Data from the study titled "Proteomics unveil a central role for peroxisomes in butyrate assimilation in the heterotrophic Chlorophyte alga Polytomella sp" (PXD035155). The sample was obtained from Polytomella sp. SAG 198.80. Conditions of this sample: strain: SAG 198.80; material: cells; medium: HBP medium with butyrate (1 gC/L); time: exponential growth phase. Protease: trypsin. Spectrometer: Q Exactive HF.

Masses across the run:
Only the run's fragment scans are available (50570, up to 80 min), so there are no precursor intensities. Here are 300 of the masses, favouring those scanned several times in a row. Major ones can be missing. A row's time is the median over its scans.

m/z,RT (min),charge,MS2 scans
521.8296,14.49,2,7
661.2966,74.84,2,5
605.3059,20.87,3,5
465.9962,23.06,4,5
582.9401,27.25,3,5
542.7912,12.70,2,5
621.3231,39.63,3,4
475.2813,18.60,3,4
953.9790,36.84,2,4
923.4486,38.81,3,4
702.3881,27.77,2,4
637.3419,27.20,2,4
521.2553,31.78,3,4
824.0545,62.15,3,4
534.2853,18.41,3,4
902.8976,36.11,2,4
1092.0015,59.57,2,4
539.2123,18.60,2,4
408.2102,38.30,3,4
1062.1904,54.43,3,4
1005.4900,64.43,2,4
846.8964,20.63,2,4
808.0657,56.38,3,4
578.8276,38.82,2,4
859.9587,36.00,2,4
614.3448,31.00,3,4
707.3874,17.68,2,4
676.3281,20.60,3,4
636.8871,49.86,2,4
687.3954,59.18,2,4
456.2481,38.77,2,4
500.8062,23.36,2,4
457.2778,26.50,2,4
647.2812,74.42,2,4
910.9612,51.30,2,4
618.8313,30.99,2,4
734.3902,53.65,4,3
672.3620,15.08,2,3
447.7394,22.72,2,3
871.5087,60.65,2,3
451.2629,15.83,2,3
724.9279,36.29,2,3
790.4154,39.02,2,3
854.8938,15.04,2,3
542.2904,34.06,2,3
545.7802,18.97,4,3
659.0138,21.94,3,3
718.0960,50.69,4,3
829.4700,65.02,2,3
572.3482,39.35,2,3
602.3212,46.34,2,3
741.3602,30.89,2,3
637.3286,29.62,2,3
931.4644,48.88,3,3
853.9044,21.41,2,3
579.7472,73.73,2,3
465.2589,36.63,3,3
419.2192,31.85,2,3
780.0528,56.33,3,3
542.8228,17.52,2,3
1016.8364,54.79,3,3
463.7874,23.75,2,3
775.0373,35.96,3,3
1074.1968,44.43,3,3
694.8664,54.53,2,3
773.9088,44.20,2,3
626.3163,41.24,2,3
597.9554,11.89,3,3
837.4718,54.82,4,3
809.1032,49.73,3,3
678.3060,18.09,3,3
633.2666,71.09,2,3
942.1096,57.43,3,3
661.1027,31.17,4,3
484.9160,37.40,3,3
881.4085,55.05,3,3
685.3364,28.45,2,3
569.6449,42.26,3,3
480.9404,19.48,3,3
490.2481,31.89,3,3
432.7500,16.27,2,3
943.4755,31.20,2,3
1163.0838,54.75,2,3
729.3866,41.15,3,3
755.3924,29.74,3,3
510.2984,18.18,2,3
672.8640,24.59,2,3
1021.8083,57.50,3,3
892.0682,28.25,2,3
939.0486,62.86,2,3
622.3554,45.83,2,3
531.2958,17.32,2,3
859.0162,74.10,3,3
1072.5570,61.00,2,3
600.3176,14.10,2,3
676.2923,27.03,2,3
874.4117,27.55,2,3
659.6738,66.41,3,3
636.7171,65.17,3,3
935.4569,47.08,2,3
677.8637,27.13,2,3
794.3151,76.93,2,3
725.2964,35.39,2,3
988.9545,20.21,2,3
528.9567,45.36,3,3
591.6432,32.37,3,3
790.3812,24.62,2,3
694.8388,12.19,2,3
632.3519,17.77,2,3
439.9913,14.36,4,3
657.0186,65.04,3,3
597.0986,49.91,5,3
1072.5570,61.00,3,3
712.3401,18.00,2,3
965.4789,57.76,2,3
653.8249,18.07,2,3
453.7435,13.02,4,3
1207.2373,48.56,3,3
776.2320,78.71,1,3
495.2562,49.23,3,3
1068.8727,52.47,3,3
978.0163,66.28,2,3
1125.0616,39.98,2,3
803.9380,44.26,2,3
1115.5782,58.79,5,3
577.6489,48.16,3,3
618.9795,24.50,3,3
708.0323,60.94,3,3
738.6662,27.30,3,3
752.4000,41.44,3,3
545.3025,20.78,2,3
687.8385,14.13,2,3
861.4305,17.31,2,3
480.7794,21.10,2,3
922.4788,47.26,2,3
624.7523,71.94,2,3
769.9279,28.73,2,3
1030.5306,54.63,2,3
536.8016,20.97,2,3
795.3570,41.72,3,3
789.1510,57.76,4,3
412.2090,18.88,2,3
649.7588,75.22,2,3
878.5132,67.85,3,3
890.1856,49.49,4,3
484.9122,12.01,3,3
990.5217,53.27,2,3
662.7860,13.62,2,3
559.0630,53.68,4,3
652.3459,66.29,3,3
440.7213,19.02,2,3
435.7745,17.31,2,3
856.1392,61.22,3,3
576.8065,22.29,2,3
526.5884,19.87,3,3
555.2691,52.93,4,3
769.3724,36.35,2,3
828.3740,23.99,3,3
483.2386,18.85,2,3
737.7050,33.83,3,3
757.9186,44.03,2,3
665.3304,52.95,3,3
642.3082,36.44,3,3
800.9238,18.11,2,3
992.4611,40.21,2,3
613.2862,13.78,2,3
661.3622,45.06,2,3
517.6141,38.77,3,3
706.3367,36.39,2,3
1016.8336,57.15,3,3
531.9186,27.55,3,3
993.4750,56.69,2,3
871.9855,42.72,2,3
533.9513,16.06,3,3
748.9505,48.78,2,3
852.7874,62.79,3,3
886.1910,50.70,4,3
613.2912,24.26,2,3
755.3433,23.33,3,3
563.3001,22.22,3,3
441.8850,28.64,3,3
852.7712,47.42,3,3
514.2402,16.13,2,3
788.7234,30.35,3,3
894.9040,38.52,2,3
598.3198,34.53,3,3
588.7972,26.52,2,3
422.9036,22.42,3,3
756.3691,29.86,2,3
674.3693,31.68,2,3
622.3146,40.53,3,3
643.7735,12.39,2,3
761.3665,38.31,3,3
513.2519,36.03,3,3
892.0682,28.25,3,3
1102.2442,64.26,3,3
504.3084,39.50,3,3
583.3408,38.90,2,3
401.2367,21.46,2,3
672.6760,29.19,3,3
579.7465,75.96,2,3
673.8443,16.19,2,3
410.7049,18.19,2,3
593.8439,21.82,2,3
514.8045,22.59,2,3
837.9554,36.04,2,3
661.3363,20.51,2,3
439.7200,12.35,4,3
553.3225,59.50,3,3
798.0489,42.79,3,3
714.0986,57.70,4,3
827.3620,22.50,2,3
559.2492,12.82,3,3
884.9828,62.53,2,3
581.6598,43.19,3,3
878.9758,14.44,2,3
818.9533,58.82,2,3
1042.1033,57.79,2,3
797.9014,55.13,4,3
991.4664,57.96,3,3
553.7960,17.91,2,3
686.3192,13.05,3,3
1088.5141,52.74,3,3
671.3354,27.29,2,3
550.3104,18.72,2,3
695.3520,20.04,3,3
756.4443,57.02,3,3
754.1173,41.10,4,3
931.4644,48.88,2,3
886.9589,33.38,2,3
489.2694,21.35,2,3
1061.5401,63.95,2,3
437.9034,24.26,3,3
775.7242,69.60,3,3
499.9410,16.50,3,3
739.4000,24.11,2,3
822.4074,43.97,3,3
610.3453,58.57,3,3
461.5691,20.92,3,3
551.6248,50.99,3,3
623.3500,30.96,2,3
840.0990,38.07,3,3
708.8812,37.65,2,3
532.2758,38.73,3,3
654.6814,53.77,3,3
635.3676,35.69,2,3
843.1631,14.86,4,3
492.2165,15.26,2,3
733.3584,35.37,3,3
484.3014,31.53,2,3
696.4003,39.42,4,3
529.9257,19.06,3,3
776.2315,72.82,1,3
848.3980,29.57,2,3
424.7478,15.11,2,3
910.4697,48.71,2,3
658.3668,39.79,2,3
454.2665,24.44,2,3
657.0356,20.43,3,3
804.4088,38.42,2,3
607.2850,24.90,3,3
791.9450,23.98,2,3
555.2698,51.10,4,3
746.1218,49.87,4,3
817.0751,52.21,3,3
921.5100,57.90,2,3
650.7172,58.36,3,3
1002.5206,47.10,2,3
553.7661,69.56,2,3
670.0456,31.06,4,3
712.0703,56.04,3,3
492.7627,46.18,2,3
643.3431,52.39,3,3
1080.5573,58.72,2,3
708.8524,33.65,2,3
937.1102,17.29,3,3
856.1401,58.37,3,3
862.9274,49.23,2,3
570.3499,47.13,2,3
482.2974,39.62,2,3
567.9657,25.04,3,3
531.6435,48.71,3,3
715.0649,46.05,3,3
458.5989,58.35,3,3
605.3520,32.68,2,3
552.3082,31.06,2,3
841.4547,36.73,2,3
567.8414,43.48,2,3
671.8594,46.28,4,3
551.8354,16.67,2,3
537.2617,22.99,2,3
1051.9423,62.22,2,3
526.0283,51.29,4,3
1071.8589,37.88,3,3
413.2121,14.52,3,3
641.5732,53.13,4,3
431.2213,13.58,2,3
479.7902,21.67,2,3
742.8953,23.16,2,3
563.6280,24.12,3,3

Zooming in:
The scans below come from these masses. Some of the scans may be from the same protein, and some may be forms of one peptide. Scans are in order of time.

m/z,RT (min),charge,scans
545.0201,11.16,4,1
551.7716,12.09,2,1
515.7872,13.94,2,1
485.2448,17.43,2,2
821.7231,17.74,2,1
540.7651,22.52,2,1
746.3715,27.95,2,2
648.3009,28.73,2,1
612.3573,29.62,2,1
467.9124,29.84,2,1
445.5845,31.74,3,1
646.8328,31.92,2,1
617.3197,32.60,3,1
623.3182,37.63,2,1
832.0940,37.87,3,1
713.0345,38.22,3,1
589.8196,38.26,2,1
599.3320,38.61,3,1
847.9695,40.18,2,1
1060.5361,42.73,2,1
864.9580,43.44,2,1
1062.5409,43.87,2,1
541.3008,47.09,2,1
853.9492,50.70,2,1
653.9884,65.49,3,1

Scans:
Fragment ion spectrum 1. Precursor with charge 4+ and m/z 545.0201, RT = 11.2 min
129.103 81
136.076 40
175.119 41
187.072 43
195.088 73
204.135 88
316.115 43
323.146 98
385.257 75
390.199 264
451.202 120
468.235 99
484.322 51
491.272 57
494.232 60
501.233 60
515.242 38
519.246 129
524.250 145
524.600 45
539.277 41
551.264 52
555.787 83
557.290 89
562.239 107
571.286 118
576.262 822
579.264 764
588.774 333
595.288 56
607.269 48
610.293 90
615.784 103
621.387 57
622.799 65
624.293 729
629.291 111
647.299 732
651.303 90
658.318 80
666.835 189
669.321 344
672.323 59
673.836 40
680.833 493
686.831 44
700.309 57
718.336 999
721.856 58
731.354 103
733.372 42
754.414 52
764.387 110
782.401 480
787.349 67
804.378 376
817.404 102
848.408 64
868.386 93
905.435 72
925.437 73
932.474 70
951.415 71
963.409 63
Possible identities: {"GHQQQPQKDEALVAAGEGEGK": "near certain"}
Ion assignments: 129.103 (y1-H2O); 187.072 (internal GE); 195.088 (b2); 204.135 (y2); 316.115 (internal DEA); 323.146 (b3); 390.199 (y4); 451.202 (b4); 501.233 (y5-H2O); 515.242 (b9-H2O^2); 519.246 (y5); 524.250 (b9^2); 562.239 (b5-NH3); 576.262 (y6); 579.264 (b5); 588.774 (b10^2); 615.784 (b11-NH3^2); 624.293 (b11^2); 629.291 (y7-H2O); 647.299 (y7); 669.321 (internal PQKDEA); 672.323 (b12-NH3^2); 680.833 (b12^2); 718.336 (y8); 721.856 (b13-NH3^2); 787.349 (b7-NH3); 804.378 (b7); 817.404 (y9); 932.474 (b8)

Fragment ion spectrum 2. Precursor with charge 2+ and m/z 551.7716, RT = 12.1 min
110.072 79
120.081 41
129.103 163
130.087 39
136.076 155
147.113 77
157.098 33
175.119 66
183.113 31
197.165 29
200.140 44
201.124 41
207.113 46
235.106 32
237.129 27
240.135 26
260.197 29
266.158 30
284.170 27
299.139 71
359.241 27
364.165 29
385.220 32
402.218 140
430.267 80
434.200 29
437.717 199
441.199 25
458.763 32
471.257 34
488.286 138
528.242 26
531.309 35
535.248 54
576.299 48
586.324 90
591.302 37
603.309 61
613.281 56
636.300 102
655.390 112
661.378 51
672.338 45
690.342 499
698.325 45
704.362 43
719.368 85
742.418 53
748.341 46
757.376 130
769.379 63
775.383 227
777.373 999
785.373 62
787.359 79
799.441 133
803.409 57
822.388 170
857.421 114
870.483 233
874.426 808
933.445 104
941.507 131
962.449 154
Possible identities: {"IDPSSDEAIR": "near certain"}
Ion assignments: 175.119 (y1); 201.124 (a2); 359.241 (y3); 437.717 (y8^2); 471.257 (y4-NH3); 488.286 (y4); 603.309 (y5); 690.342 (y6); 777.373 (y7); 874.426 (y8)

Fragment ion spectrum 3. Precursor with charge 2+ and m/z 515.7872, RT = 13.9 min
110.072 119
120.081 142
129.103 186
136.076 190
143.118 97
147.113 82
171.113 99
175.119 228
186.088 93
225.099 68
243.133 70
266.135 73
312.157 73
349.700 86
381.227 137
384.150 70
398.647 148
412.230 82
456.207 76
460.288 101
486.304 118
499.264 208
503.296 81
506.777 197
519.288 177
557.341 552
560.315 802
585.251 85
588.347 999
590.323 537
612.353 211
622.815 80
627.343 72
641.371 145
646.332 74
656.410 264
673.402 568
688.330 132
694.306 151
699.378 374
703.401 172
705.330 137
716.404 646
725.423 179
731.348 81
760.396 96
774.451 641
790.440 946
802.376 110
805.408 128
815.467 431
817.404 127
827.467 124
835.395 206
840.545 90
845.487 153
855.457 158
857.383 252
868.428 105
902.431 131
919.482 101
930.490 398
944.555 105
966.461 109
Possible identities: {"GGAATLGTGIGR": "near certain"}
Ion assignments: 175.119 (y1); 186.088 (b3); 503.296 (y5); 506.777 (p-H2O^2); 560.315 (y6); 673.402 (y7); 774.451 (y8); 845.487 (y9)

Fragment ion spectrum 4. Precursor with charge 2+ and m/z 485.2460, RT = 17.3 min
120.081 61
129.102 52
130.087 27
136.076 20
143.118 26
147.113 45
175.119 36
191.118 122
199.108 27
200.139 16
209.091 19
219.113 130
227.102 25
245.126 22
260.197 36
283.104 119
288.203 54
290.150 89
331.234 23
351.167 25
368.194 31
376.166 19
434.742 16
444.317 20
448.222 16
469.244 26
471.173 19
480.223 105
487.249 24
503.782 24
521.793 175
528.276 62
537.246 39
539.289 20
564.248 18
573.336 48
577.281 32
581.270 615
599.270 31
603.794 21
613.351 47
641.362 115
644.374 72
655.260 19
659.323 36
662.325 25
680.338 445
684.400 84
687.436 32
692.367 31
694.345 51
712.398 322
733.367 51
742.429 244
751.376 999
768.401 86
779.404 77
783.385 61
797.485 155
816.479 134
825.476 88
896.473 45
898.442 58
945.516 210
Possible identities: {"AFAVTSMSR": "near certain"}
Ion assignments: 120.081 (F immonium); 175.119 (y1); 191.118 (a2); 219.113 (b2); 245.126 (y2-NH3); 290.150 (b3); 376.166 (y3-NH3); 480.223 (y4); 564.248 (y5-NH3); 581.270 (y5); 662.325 (y6-H2O); 680.338 (y6); 733.367 (y7-H2O); 751.376 (y7); 898.442 (y8)

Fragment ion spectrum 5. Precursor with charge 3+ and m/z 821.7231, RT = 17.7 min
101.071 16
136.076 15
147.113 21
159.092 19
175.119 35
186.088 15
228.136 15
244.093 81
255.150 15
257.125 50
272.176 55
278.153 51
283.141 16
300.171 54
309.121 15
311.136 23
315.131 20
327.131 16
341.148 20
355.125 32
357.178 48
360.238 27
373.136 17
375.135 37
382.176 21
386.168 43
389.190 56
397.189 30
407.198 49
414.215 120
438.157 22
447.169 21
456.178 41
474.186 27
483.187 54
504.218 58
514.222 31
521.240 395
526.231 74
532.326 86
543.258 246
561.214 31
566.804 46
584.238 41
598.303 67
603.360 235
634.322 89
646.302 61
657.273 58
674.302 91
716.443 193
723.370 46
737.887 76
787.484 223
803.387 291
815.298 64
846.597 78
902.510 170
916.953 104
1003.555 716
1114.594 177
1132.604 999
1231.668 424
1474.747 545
Possible identities: {"AGQEQDGATEGGEVETDALATAGKR selected as M+2": "near certain"}
Ion assignments: 101.071 (a2); 175.119 (y1); 186.088 (internal GQ); 244.093 (internal QD); 257.125 (b3); 315.131 (internal GQE); 355.125 (internal EQD-H2O); 360.238 (y3); 373.136 (internal EQD); 386.168 (b4); 514.222 (b5); 532.326 (y5); 566.804 (y11^2); 603.360 (y6); 716.443 (y7); 737.887 (y15^2); 787.484 (y8); 902.510 (y9); 916.953 (y19^2); 1003.555 (y10); 1114.594 (y11-H2O); 1132.604 (y11); 1231.668 (y12); 1474.747 (y15)

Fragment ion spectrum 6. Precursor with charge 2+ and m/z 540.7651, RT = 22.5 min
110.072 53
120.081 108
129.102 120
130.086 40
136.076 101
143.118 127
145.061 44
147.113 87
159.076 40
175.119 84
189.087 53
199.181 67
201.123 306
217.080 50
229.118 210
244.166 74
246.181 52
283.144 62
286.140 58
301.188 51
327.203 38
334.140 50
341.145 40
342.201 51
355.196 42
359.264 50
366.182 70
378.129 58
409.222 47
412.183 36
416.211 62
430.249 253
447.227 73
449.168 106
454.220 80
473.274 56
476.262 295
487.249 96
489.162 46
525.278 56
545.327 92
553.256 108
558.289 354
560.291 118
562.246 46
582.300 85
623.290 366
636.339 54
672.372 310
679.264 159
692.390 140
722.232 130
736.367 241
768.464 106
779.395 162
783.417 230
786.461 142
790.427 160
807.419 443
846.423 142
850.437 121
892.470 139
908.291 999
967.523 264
Possible identities: {"SGEDFDAIVK": "very likely"}
Ion assignments: 120.081 (F immonium); 129.102 (y1-H2O); 130.086 (y1-NH3); 145.061 (b2); 147.113 (y1); 246.181 (y2); 359.264 (y3); 545.327 (y5); 692.390 (y6); 807.419 (y7)

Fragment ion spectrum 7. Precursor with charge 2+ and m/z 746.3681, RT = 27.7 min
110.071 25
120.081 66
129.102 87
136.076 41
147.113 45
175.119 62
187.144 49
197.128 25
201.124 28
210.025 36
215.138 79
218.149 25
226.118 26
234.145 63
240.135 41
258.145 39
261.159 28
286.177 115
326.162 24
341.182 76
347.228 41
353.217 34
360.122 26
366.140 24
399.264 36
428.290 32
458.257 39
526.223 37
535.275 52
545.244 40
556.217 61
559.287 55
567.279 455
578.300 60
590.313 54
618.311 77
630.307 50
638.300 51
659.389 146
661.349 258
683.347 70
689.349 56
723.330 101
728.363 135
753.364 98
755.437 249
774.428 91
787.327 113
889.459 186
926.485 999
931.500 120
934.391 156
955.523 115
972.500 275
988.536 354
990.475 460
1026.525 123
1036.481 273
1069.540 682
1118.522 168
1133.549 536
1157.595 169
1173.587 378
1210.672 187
Possible identities: {"GVTTPM[Oxidation]DIANEISK": "near certain"}
Ion assignments: 129.102 (a2); 147.113 (y1); 234.145 (y2); 240.135 (b3-H2O); 258.145 (b3); 341.182 (b4-H2O); 347.228 (y3); 360.122 (internal PM[Oxidation]D); 458.257 (y4-H2O); 535.275 (y10-CH4SO^2); 567.279 (y10^2); 590.313 (y5); 661.349 (y6); 774.428 (y7); 889.459 (y8); 972.500 (y9-CH4SO); 1133.549 (y10)

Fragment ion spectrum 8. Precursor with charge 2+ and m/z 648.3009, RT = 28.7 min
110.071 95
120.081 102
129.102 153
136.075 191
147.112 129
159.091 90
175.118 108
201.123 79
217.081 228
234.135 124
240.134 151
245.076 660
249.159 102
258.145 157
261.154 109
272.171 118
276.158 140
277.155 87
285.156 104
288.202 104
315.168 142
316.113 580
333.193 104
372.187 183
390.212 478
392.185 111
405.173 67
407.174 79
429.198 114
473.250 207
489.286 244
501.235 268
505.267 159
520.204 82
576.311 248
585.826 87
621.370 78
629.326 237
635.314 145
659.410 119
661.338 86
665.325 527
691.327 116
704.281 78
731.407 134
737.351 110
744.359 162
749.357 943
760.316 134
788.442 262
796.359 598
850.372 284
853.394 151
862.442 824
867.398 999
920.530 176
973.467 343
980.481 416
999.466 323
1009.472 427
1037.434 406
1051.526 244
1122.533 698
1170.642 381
Possible identities: {"DEALAMFQENK": "near certain"}
Ion assignments: 120.081 (F immonium); 129.102 (y1-H2O); 147.112 (y1); 217.081 (a2); 245.076 (b2); 261.154 (y2); 316.113 (b3); 372.187 (y3-H2O); 405.173 (internal FQE); 407.174 (internal MFQ); 429.198 (b4); 501.235 (y4-NH3); 665.325 (y5); 796.359 (y6); 850.372 (y7-NH3); 867.398 (y7); 980.481 (y8); 1051.526 (y9)

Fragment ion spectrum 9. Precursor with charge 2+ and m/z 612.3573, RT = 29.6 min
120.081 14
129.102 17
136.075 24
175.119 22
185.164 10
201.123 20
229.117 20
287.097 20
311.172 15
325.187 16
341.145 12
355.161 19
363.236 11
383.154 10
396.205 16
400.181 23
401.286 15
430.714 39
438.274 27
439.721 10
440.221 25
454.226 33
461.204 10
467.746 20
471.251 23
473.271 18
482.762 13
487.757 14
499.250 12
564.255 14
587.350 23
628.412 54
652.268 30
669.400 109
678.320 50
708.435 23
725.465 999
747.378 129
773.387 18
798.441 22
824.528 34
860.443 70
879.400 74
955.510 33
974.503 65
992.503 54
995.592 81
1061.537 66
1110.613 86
Possible identities: {"LDGNVPGAVLIR": "near certain"}
Ion assignments: 175.119 (y1); 201.123 (a2); 229.117 (b2); 287.097 (internal DGN); 311.172 (internal NVP); 325.187 (internal VPGA); 363.236 (y7^2); 383.154 (b4-NH3); 400.181 (b4); 401.286 (y3); 471.251 (a5); 499.250 (b5); 628.412 (y6); 708.435 (y7-NH3); 725.465 (y7); 824.528 (y8); 995.592 (y10); 1110.613 (y11)

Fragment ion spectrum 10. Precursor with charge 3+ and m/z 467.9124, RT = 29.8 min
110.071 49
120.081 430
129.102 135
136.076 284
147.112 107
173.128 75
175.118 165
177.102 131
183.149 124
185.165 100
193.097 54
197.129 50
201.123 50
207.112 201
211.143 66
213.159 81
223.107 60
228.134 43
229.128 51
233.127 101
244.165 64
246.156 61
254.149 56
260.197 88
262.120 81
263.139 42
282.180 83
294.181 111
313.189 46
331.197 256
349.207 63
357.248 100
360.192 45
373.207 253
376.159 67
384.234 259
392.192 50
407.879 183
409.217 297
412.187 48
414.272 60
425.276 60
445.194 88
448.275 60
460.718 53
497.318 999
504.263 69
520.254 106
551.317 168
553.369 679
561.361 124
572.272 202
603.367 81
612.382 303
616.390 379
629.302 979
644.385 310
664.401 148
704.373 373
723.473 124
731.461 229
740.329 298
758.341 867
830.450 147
Possible identities: {"RINLFEGYYAR": "near certain"}
Ion assignments: 120.081 (F immonium); 136.076 (Y immonium); 175.118 (y1); 228.134 (internal IN); 229.128 (y2-NH3); 246.156 (y2); 384.234 (b3); 392.192 (y3-NH3); 409.217 (y3); 497.318 (b4); 616.390 (a5); 629.302 (y5); 644.385 (b5); 740.329 (y6-H2O); 758.341 (y6); 830.450 (b7)

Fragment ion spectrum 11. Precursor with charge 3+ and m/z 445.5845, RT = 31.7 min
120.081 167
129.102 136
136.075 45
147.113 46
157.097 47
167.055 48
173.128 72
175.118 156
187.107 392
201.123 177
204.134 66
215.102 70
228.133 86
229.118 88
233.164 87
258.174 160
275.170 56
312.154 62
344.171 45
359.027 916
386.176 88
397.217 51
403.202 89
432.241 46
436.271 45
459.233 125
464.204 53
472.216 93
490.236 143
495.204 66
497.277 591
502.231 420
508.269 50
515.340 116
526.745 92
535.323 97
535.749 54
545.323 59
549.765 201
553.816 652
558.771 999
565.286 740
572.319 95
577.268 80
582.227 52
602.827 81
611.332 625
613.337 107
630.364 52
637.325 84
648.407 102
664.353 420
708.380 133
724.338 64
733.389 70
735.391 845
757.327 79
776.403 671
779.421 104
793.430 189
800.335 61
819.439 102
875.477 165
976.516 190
Possible identities: {"IDITVYDALRR": "near certain"}
Ion assignments: 136.075 (Y immonium); 175.118 (y1); 201.123 (a2); 229.118 (b2); 258.174 (y4^2); 397.217 (y6^2); 497.277 (y8^2); 515.340 (y4); 553.816 (y9^2); 611.332 (y10^2); 613.337 (y5-NH3); 630.364 (y5); 776.403 (y6-NH3); 793.430 (y6); 875.477 (y7-NH3); 976.516 (y8-NH3)

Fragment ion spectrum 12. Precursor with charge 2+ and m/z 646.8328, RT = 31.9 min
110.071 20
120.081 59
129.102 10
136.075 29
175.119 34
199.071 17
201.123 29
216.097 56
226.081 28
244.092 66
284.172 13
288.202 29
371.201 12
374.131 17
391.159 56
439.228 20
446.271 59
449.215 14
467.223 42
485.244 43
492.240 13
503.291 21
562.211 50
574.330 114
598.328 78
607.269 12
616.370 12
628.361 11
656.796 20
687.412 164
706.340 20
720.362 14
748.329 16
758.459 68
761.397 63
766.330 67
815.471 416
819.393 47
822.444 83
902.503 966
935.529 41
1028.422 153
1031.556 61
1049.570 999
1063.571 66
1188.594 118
Possible identities: {"NEFSGALQGLTR": "near certain"}
Ion assignments: 120.081 (F immonium); 175.119 (y1); 216.097 (a2); 226.081 (b2-H2O); 244.092 (b2); 374.131 (b3-NH3); 391.159 (b3); 446.271 (y4); 574.330 (y5); 687.412 (y6); 815.471 (y8); 902.503 (y9); 1031.556 (y10-H2O); 1049.570 (y10)

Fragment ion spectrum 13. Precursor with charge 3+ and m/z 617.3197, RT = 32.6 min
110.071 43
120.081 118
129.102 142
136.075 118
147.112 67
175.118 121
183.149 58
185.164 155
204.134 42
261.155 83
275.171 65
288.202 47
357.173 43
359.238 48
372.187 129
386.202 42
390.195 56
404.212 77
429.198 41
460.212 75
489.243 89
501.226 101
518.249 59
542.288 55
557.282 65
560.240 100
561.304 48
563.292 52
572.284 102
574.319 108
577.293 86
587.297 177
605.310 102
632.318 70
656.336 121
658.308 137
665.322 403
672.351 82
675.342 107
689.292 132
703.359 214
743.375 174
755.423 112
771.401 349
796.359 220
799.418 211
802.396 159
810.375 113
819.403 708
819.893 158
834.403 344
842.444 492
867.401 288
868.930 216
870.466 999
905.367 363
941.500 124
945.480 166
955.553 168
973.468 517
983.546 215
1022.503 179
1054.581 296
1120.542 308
Against scan 8, this peptide measures about 554.35 Da heavier. Shared peaks include scan 8's y1, y2, y5, y6 and y7. Moved by the same mass: scan 8's b2 to 799.418 (b7 here), b3 to 870.466 (b8 here), b4 to 983.546 (b9 here).
Possible identities: {"IVVSRDEALAMFQENK": "near certain"}
Ion assignments: 120.081 (F immonium); 129.102 (y1-H2O); 147.112 (y1); 185.164 (a2); 261.155 (y2); 372.187 (y3-H2O); 390.195 (y3); 429.198 (internal DEAL); 501.226 (y4-NH3); 518.249 (y4); 665.322 (y5); 796.359 (y6); 799.418 (b7); 819.403 (y14^2); 867.401 (y7); 868.930 (y15^2); 870.466 (b8); 955.553 (a9); 983.546 (b9); 1054.581 (b10)

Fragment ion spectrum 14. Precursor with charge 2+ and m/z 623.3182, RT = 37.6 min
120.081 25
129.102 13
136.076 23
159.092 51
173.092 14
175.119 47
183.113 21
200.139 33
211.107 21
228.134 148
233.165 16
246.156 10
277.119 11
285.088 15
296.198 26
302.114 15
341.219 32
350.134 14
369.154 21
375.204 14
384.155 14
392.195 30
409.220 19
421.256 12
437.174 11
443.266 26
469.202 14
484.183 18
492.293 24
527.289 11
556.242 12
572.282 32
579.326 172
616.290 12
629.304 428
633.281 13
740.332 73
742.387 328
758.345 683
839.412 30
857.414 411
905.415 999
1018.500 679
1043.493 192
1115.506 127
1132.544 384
Relative to scan 10, this peptide measures about 156.09 Da lighter. Shared peaks include scan 10's y1, y2, y3, y5 and y6. Shifted by that mass: scan 10's b3 to 228.134 (b2 here), b4 to 341.219 (b3 here).
Possible identities: {"INLFEGYYAR": "near certain"}
Ion assignments: 120.081 (F immonium); 136.076 (Y immonium); 175.119 (y1); 200.139 (a2); 211.107 (b2-NH3); 228.134 (b2); 246.156 (y2); 277.119 (internal FE); 341.219 (b3); 350.134 (internal EGY); 375.204 (internal NLF); 384.155 (internal GYY); 392.195 (y3-NH3); 409.220 (y3); 572.282 (y4); 629.304 (y5); 740.332 (y6-H2O); 758.345 (y6); 905.415 (y7); 1018.500 (y8); 1115.506 (y9-NH3); 1132.544 (y9)
Apparently also in the isolation window: EAWDYSAFVR/2 at m/z 622.29, with 421.256 (y3); 492.293 (y4); 579.326 (y5); 742.387 (y6); 857.414 (y7); 1043.493 (y8)

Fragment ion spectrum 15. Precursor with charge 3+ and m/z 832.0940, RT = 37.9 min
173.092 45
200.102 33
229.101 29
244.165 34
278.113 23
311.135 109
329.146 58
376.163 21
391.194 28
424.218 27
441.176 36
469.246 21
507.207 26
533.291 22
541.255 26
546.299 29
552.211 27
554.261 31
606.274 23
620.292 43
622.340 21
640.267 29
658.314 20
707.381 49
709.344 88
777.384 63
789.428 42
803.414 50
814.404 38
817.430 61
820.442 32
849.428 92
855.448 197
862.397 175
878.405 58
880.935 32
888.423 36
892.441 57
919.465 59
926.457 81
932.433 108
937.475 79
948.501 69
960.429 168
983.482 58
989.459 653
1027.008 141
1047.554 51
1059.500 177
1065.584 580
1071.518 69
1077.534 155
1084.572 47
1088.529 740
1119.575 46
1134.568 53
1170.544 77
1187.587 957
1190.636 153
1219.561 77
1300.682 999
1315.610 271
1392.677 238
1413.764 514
Possible identities: {"EAQLAQYNYILVVGEQERNEK": "near certain"}
Ion assignments: 173.092 (a2); 200.102 (internal AQ); 278.113 (internal YN); 311.135 (b3-H2O); 329.146 (b3); 391.194 (internal NYI); 424.218 (b4-H2O); 441.176 (internal YNY); 546.299 (y4); 554.261 (internal YNYI); 658.314 (y5-NH3); 707.381 (y12^2); 803.414 (y6); 932.433 (y7); 989.459 (y8); 1027.008 (y17^2); 1071.518 (y9-NH3); 1088.529 (y9); 1187.587 (y10); 1300.682 (y11); 1413.764 (y12)

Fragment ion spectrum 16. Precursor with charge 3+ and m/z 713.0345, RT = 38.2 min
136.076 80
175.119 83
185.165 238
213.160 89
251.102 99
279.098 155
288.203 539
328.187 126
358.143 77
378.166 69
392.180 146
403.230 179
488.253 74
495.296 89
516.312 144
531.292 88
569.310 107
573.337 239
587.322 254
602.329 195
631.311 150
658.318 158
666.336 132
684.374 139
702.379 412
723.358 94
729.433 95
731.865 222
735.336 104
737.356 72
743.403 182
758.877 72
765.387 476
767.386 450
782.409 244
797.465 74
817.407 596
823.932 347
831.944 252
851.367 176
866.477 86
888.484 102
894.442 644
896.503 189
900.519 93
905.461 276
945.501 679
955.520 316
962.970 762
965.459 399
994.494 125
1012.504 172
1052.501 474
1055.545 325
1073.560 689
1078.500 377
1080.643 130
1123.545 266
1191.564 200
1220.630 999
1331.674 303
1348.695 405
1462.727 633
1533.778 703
Possible identities: {"QVM[Oxidation]IVPISEASAEYAQEVR selected as M+1": "very likely"}
Ion assignments: 136.076 (Y immonium); 175.119 (y1); 358.143 (b3-NH3); 403.230 (y3); 488.253 (b4); 531.292 (y4); 569.310 (b5-H2O); 587.322 (b5); 602.329 (y5); 684.374 (b6); 765.387 (y6); 797.465 (b7); 866.477 (b8-H2O); 894.442 (y7); 965.459 (y8); 1052.501 (y9); 1123.545 (y10)

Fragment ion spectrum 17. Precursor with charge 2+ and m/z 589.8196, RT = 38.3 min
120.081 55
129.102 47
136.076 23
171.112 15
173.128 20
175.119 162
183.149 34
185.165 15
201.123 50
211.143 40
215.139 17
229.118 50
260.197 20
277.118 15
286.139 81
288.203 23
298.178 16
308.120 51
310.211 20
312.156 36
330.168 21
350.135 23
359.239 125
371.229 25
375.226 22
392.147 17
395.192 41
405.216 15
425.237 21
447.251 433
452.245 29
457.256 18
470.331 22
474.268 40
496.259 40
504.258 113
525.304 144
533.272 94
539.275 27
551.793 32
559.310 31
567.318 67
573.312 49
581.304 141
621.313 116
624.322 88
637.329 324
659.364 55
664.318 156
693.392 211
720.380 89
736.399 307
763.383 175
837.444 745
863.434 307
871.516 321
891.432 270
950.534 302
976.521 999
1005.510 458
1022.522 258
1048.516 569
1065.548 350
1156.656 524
Compared with scan 11, this peptide measures about 156.11 Da lighter. The peaks in common include scan 11's b2 and y1. Shifted by that mass: that scan's y4 to 359.239 (y3 here), y5 to 474.268 (y4 here), y6 to 637.329 (y5 here).
Possible identities: {"IDITVYDALR": "very likely"}
Ion assignments: 136.076 (Y immonium); 175.119 (y1); 201.123 (a2); 229.118 (b2); 288.203 (y2); 312.156 (internal DIT-H2O); 330.168 (internal DIT); 350.135 (internal YDA); 359.239 (y3); 425.237 (b4-H2O); 474.268 (y4); 581.304 (p-NH3^2); 637.329 (y5); 736.399 (y6); 837.444 (y7); 950.534 (y8); 1065.548 (y9)

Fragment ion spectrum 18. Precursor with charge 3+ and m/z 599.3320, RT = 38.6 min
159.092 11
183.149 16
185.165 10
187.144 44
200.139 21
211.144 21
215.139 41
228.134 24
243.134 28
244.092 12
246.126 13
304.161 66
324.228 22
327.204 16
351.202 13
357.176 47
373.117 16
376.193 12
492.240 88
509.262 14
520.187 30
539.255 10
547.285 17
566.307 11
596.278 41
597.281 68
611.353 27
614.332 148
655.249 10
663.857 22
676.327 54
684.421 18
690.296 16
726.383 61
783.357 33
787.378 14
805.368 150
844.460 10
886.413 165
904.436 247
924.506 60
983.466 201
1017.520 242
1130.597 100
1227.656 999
Possible identities: {"LENLVPLLVEEKDER": "near certain"}
Ion assignments: 183.149 (internal PL-CO); 200.139 (internal NL-CO); 211.144 (internal PL); 215.139 (a2); 228.134 (internal NL); 243.134 (b2); 244.092 (internal EN); 304.161 (y2); 324.228 (internal PLL); 327.204 (internal NLV); 357.176 (b3); 509.262 (y8^2); 547.285 (y4); 614.332 (y10^2); 676.327 (y5); 805.368 (y6); 904.436 (y7); 1017.520 (y8); 1130.597 (y9); 1227.656 (y10)
Apparently also in the isolation window: TIPC[Carbamidomethyl]DFIGFK/2 at m/z 599.30, with 351.202 (y3); 611.353 (y5); 726.383 (y6); 886.413 (y7); 983.466 (y8)

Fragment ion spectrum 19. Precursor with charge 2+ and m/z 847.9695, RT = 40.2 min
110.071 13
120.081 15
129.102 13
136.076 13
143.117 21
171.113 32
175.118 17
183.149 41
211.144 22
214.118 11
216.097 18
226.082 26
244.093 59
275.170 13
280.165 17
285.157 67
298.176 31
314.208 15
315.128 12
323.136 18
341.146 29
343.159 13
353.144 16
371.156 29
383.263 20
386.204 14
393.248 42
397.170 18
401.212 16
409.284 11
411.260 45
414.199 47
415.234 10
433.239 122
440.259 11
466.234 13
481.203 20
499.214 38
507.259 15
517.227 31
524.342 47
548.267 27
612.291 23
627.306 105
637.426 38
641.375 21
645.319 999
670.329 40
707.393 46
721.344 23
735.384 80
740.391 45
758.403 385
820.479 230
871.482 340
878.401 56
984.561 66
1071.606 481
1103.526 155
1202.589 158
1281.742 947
Possible identities: {"AVNEPISIILPDGTQK": "near certain"}
Ion assignments: 129.102 (y1-H2O); 143.117 (a2); 171.113 (b2); 183.149 (internal PI-CO); 211.144 (internal PI); 214.118 (internal VN); 216.097 (internal NE-CO); 226.082 (internal NE-H2O); 244.093 (internal NE); 275.170 (y2); 280.165 (internal PIS-H2O); 285.157 (b3); 298.176 (internal PIS); 314.208 (internal ISI); 323.136 (internal NEP-H2O); 341.146 (internal NEP); 343.159 (internal VNE); 371.156 (internal PDGT); 386.204 (a4); 397.170 (b4-NH3); 411.260 (internal PISI); 414.199 (b4); 415.234 (y4-H2O); 433.239 (y4); 499.214 (internal PDGTQ); 524.342 (internal PISII); 548.267 (y5); 627.306 (y6-H2O); 637.426 (internal PISIIL); 641.375 (y12^2); 645.319 (y6); 740.391 (y7-H2O); 758.403 (y7); 871.482 (y8); 984.561 (y9); 1071.606 (y10); 1281.742 (y12)

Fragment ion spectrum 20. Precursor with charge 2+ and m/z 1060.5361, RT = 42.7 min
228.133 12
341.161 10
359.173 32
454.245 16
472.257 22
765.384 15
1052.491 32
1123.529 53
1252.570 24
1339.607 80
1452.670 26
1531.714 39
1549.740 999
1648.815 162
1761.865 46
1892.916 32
Possible identities: {"QVMIVPISEASAEYAQEVR": "near certain"}
Ion assignments: 228.133 (b2); 341.161 (b3-H2O); 359.173 (b3); 454.245 (b4-H2O); 472.257 (b4); 765.384 (y6); 1052.491 (y9); 1123.529 (y10); 1252.570 (y11); 1339.607 (y12); 1452.670 (y13); 1531.714 (y14-H2O); 1549.740 (y14); 1648.815 (y15); 1761.865 (y16); 1892.916 (y17)

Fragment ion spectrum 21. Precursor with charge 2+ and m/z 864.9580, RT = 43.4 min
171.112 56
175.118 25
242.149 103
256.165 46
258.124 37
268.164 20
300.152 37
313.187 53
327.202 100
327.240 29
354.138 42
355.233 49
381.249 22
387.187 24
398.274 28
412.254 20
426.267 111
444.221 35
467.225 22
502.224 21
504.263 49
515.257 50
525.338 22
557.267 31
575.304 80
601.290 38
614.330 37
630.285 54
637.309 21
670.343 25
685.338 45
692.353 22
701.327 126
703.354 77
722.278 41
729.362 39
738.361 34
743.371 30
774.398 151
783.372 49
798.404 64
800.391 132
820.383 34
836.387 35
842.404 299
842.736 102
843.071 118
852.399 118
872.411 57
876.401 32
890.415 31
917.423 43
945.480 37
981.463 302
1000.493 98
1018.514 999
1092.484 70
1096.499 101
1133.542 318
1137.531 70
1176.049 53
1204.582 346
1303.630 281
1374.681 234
Possible identities: {"VAALAVADPFAQAVEEK": "near certain"}
Ion assignments: 171.112 (b2); 242.149 (b3); 256.165 (internal AAL); 300.152 (internal AVE); 327.202 (internal AALA); 327.240 (a4); 355.233 (b4); 387.187 (y3-H2O); 398.274 (a5); 426.267 (b5); 444.221 (internal PFAQ); 504.263 (y4); 515.257 (internal PFAQA); 525.338 (b6); 575.304 (y5); 614.330 (internal PFAQAV); 685.338 (y6-H2O); 703.354 (y6); 774.398 (y7); 1000.493 (y9-H2O); 1018.514 (y9); 1133.542 (y10); 1204.582 (y11); 1303.630 (y12); 1374.681 (y13)

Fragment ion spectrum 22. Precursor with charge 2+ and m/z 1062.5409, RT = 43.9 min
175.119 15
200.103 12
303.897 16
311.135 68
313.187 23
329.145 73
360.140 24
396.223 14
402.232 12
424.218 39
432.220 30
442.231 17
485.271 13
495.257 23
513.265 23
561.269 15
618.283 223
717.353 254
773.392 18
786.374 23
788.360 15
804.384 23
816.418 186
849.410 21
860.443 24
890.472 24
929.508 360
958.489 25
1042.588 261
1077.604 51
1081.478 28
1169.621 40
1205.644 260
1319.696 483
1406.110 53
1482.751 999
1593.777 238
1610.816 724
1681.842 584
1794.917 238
Possible identities: {"EAQLAQYNYILVVGEQER selected as M+1": "near certain"}
Ion assignments: 175.119 (y1); 200.103 (internal AQ); 311.135 (b3-H2O); 313.187 (internal AQL); 329.145 (b3); 424.218 (b4-H2O); 432.220 (y3); 442.231 (b4); 485.271 (a5); 495.257 (b5-H2O); 513.265 (b5); 561.269 (y4); 618.283 (y5); 717.353 (y6); 786.374 (b7-H2O); 804.384 (b7); 816.418 (y7); 929.508 (y8); 1042.588 (y9); 1081.478 (b9); 1205.644 (y10); 1319.696 (y11); 1482.751 (y12); 1593.777 (y13-NH3); 1610.816 (y13); 1681.842 (y14); 1794.917 (y15)

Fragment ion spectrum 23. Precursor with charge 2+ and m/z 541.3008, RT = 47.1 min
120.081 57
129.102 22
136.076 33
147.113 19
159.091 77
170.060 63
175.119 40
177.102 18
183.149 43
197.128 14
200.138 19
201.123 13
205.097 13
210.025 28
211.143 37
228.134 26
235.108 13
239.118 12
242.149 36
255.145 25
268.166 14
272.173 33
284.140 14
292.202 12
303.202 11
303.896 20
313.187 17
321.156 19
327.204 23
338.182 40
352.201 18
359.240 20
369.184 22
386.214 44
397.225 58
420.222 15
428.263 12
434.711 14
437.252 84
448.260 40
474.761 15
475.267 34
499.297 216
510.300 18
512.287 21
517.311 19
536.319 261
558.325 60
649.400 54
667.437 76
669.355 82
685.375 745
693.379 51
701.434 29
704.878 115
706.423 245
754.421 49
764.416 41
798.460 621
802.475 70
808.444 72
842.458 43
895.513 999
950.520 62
Possible identities: {"WPLWLNPR": "near certain"}
Ion assignments: 159.091 (W immonium); 175.119 (y1); 183.149 (internal PL-CO); 200.138 (internal LN-CO); 211.143 (internal PL); 228.134 (internal LN); 255.145 (y2-NH3); 272.173 (y2); 284.140 (b2); 369.184 (y3-NH3); 386.214 (y3); 397.225 (b3); 448.260 (y7^2); 499.297 (y4); 685.375 (y5); 798.460 (y6); 895.513 (y7)

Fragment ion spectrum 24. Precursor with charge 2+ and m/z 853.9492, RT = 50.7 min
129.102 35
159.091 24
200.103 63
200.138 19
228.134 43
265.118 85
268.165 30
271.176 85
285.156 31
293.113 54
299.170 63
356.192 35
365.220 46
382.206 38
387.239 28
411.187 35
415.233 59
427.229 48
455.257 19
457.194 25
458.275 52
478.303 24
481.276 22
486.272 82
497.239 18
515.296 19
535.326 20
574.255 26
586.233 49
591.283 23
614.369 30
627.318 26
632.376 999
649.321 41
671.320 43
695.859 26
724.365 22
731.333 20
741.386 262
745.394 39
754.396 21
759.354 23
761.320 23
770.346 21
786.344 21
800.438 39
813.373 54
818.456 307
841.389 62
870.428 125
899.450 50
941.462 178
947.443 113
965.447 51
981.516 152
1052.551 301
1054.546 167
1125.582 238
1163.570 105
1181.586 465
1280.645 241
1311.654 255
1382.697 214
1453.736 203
Possible identities: {"AAGVQVEAYWPGLFAK": "near certain"}
Ion assignments: 129.102 (y1-H2O); 159.091 (W immonium); 200.103 (b3); 200.138 (y2-H2O); 228.134 (internal VQ); 268.165 (internal PGL); 271.176 (a4); 285.156 (internal GVQ); 299.170 (b4); 356.192 (internal AGVQ); 365.220 (y3); 415.233 (internal PGLF); 427.229 (b5); 478.303 (y4); 486.272 (internal PGLFA); 535.326 (y5); 632.376 (y6); 695.859 (y12-H2O^2); 745.394 (y13-H2O^2); 754.396 (y13^2); 818.456 (y7); 981.516 (y8); 1052.551 (y9); 1163.570 (y10-H2O); 1181.586 (y10); 1280.645 (y11)

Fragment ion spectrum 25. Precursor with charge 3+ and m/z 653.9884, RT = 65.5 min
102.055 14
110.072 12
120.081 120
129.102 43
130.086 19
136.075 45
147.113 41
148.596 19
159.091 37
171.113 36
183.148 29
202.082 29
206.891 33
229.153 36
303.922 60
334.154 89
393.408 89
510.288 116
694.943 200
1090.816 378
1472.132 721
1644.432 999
Possible identities: unidentified

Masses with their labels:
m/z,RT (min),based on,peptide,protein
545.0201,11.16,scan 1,GHQQQPQKDEALVAAGEGEGK,threonine--tRNA ligase (A0A7S0VMW3)
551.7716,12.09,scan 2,IDPSSDEAIR,Uncharacterized protein (A0A7S0V7U5)
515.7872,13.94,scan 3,GGAATLGTGIGR,Uncharacterized protein (A0A7S0V7U5)
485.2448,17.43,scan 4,AFAVTSMSR,threonine--tRNA ligase (A0A7S0VMW3)
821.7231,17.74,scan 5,AGQEQDGATEGGEVETDALATAGKR selected as M+2,Uncharacterized protein (A0A7S0V7U5)
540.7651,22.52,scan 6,SGEDFDAIVK,Uncharacterized protein (A0A7S0YLA3)
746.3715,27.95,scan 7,GVTTPM[Oxidation]DIANEISK,threonine--tRNA ligase (A0A7S0VMW3)
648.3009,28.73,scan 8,DEALAMFQENK,threonine--tRNA ligase (A0A7S0VMW3)
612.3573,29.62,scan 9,LDGNVPGAVLIR,Uncharacterized protein (A0A7S0YLA3)
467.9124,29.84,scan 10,RINLFEGYYAR,threonine--tRNA ligase (A0A7S0VMW3)
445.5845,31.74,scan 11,IDITVYDALRR,threonine--tRNA ligase (A0A7S0VMW3)
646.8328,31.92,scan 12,NEFSGALQGLTR,threonine--tRNA ligase (A0A7S0VMW3)
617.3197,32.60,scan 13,IVVSRDEALAMFQENK,threonine--tRNA ligase (A0A7S0VMW3)
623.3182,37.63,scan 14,INLFEGYYAR,threonine--tRNA ligase (A0A7S0VMW3)
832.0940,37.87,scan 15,EAQLAQYNYILVVGEQERNEK,threonine--tRNA ligase (A0A7S0VMW3)
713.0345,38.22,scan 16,QVM[Oxidation]IVPISEASAEYAQEVR selected as M+1,threonine--tRNA ligase (A0A7S0VMW3)
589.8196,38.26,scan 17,IDITVYDALR,threonine--tRNA ligase (A0A7S0VMW3)
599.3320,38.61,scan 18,LENLVPLLVEEKDER,threonine--tRNA ligase (A0A7S0VMW3)
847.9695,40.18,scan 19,AVNEPISIILPDGTQK,threonine--tRNA ligase (A0A7S0VMW3)
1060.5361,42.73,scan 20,QVMIVPISEASAEYAQEVR,threonine--tRNA ligase (A0A7S0VMW3)
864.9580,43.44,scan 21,VAALAVADPFAQAVEEK,threonine--tRNA ligase (A0A7S0VMW3)
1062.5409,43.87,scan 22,EAQLAQYNYILVVGEQER selected as M+1,threonine--tRNA ligase (A0A7S0VMW3)
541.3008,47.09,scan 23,WPLWLNPR,threonine--tRNA ligase (A0A7S0VMW3)
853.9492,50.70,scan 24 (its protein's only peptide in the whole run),AAGVQVEAYWPGLFAK,60S acidic ribosomal protein P1 (A0A7S0YPJ6) (rests on one peptide)
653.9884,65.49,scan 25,unknown,-

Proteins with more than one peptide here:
- Scans 1, 4, 7, 8, 10, 11, 12, 13, 14, 15, 16, 17, 18, 19, 20, 21, 22 and 23: 17 peptides of threonine--tRNA ligase (PPAR00522_LOCUS19218, A0A7S0VMW3, Polytomella parva). These scans cover residues 25-41, 48-58, 68-83, 88-101, 209-224, 264-272, 433-444, 534-544, 601-627, 652-672, 689-703 and 713-733 of its 747 residues.
- Scans 2, 3 and 5: 3 peptides of Uncharacterized protein (PPAR00522_LOCUS15713, A0A7S0V7U5, Polytomella parva). These scans cover residues 124-135, 527-536 and 1251-1275 of its 1527 residues.
- Scans 6 and 9: 2 peptides of Uncharacterized protein (PPAR00522_LOCUS15846, A0A7S0YLA3, Polytomella parva). These scans cover residues 45-54 and 84-95 of its 170 residues.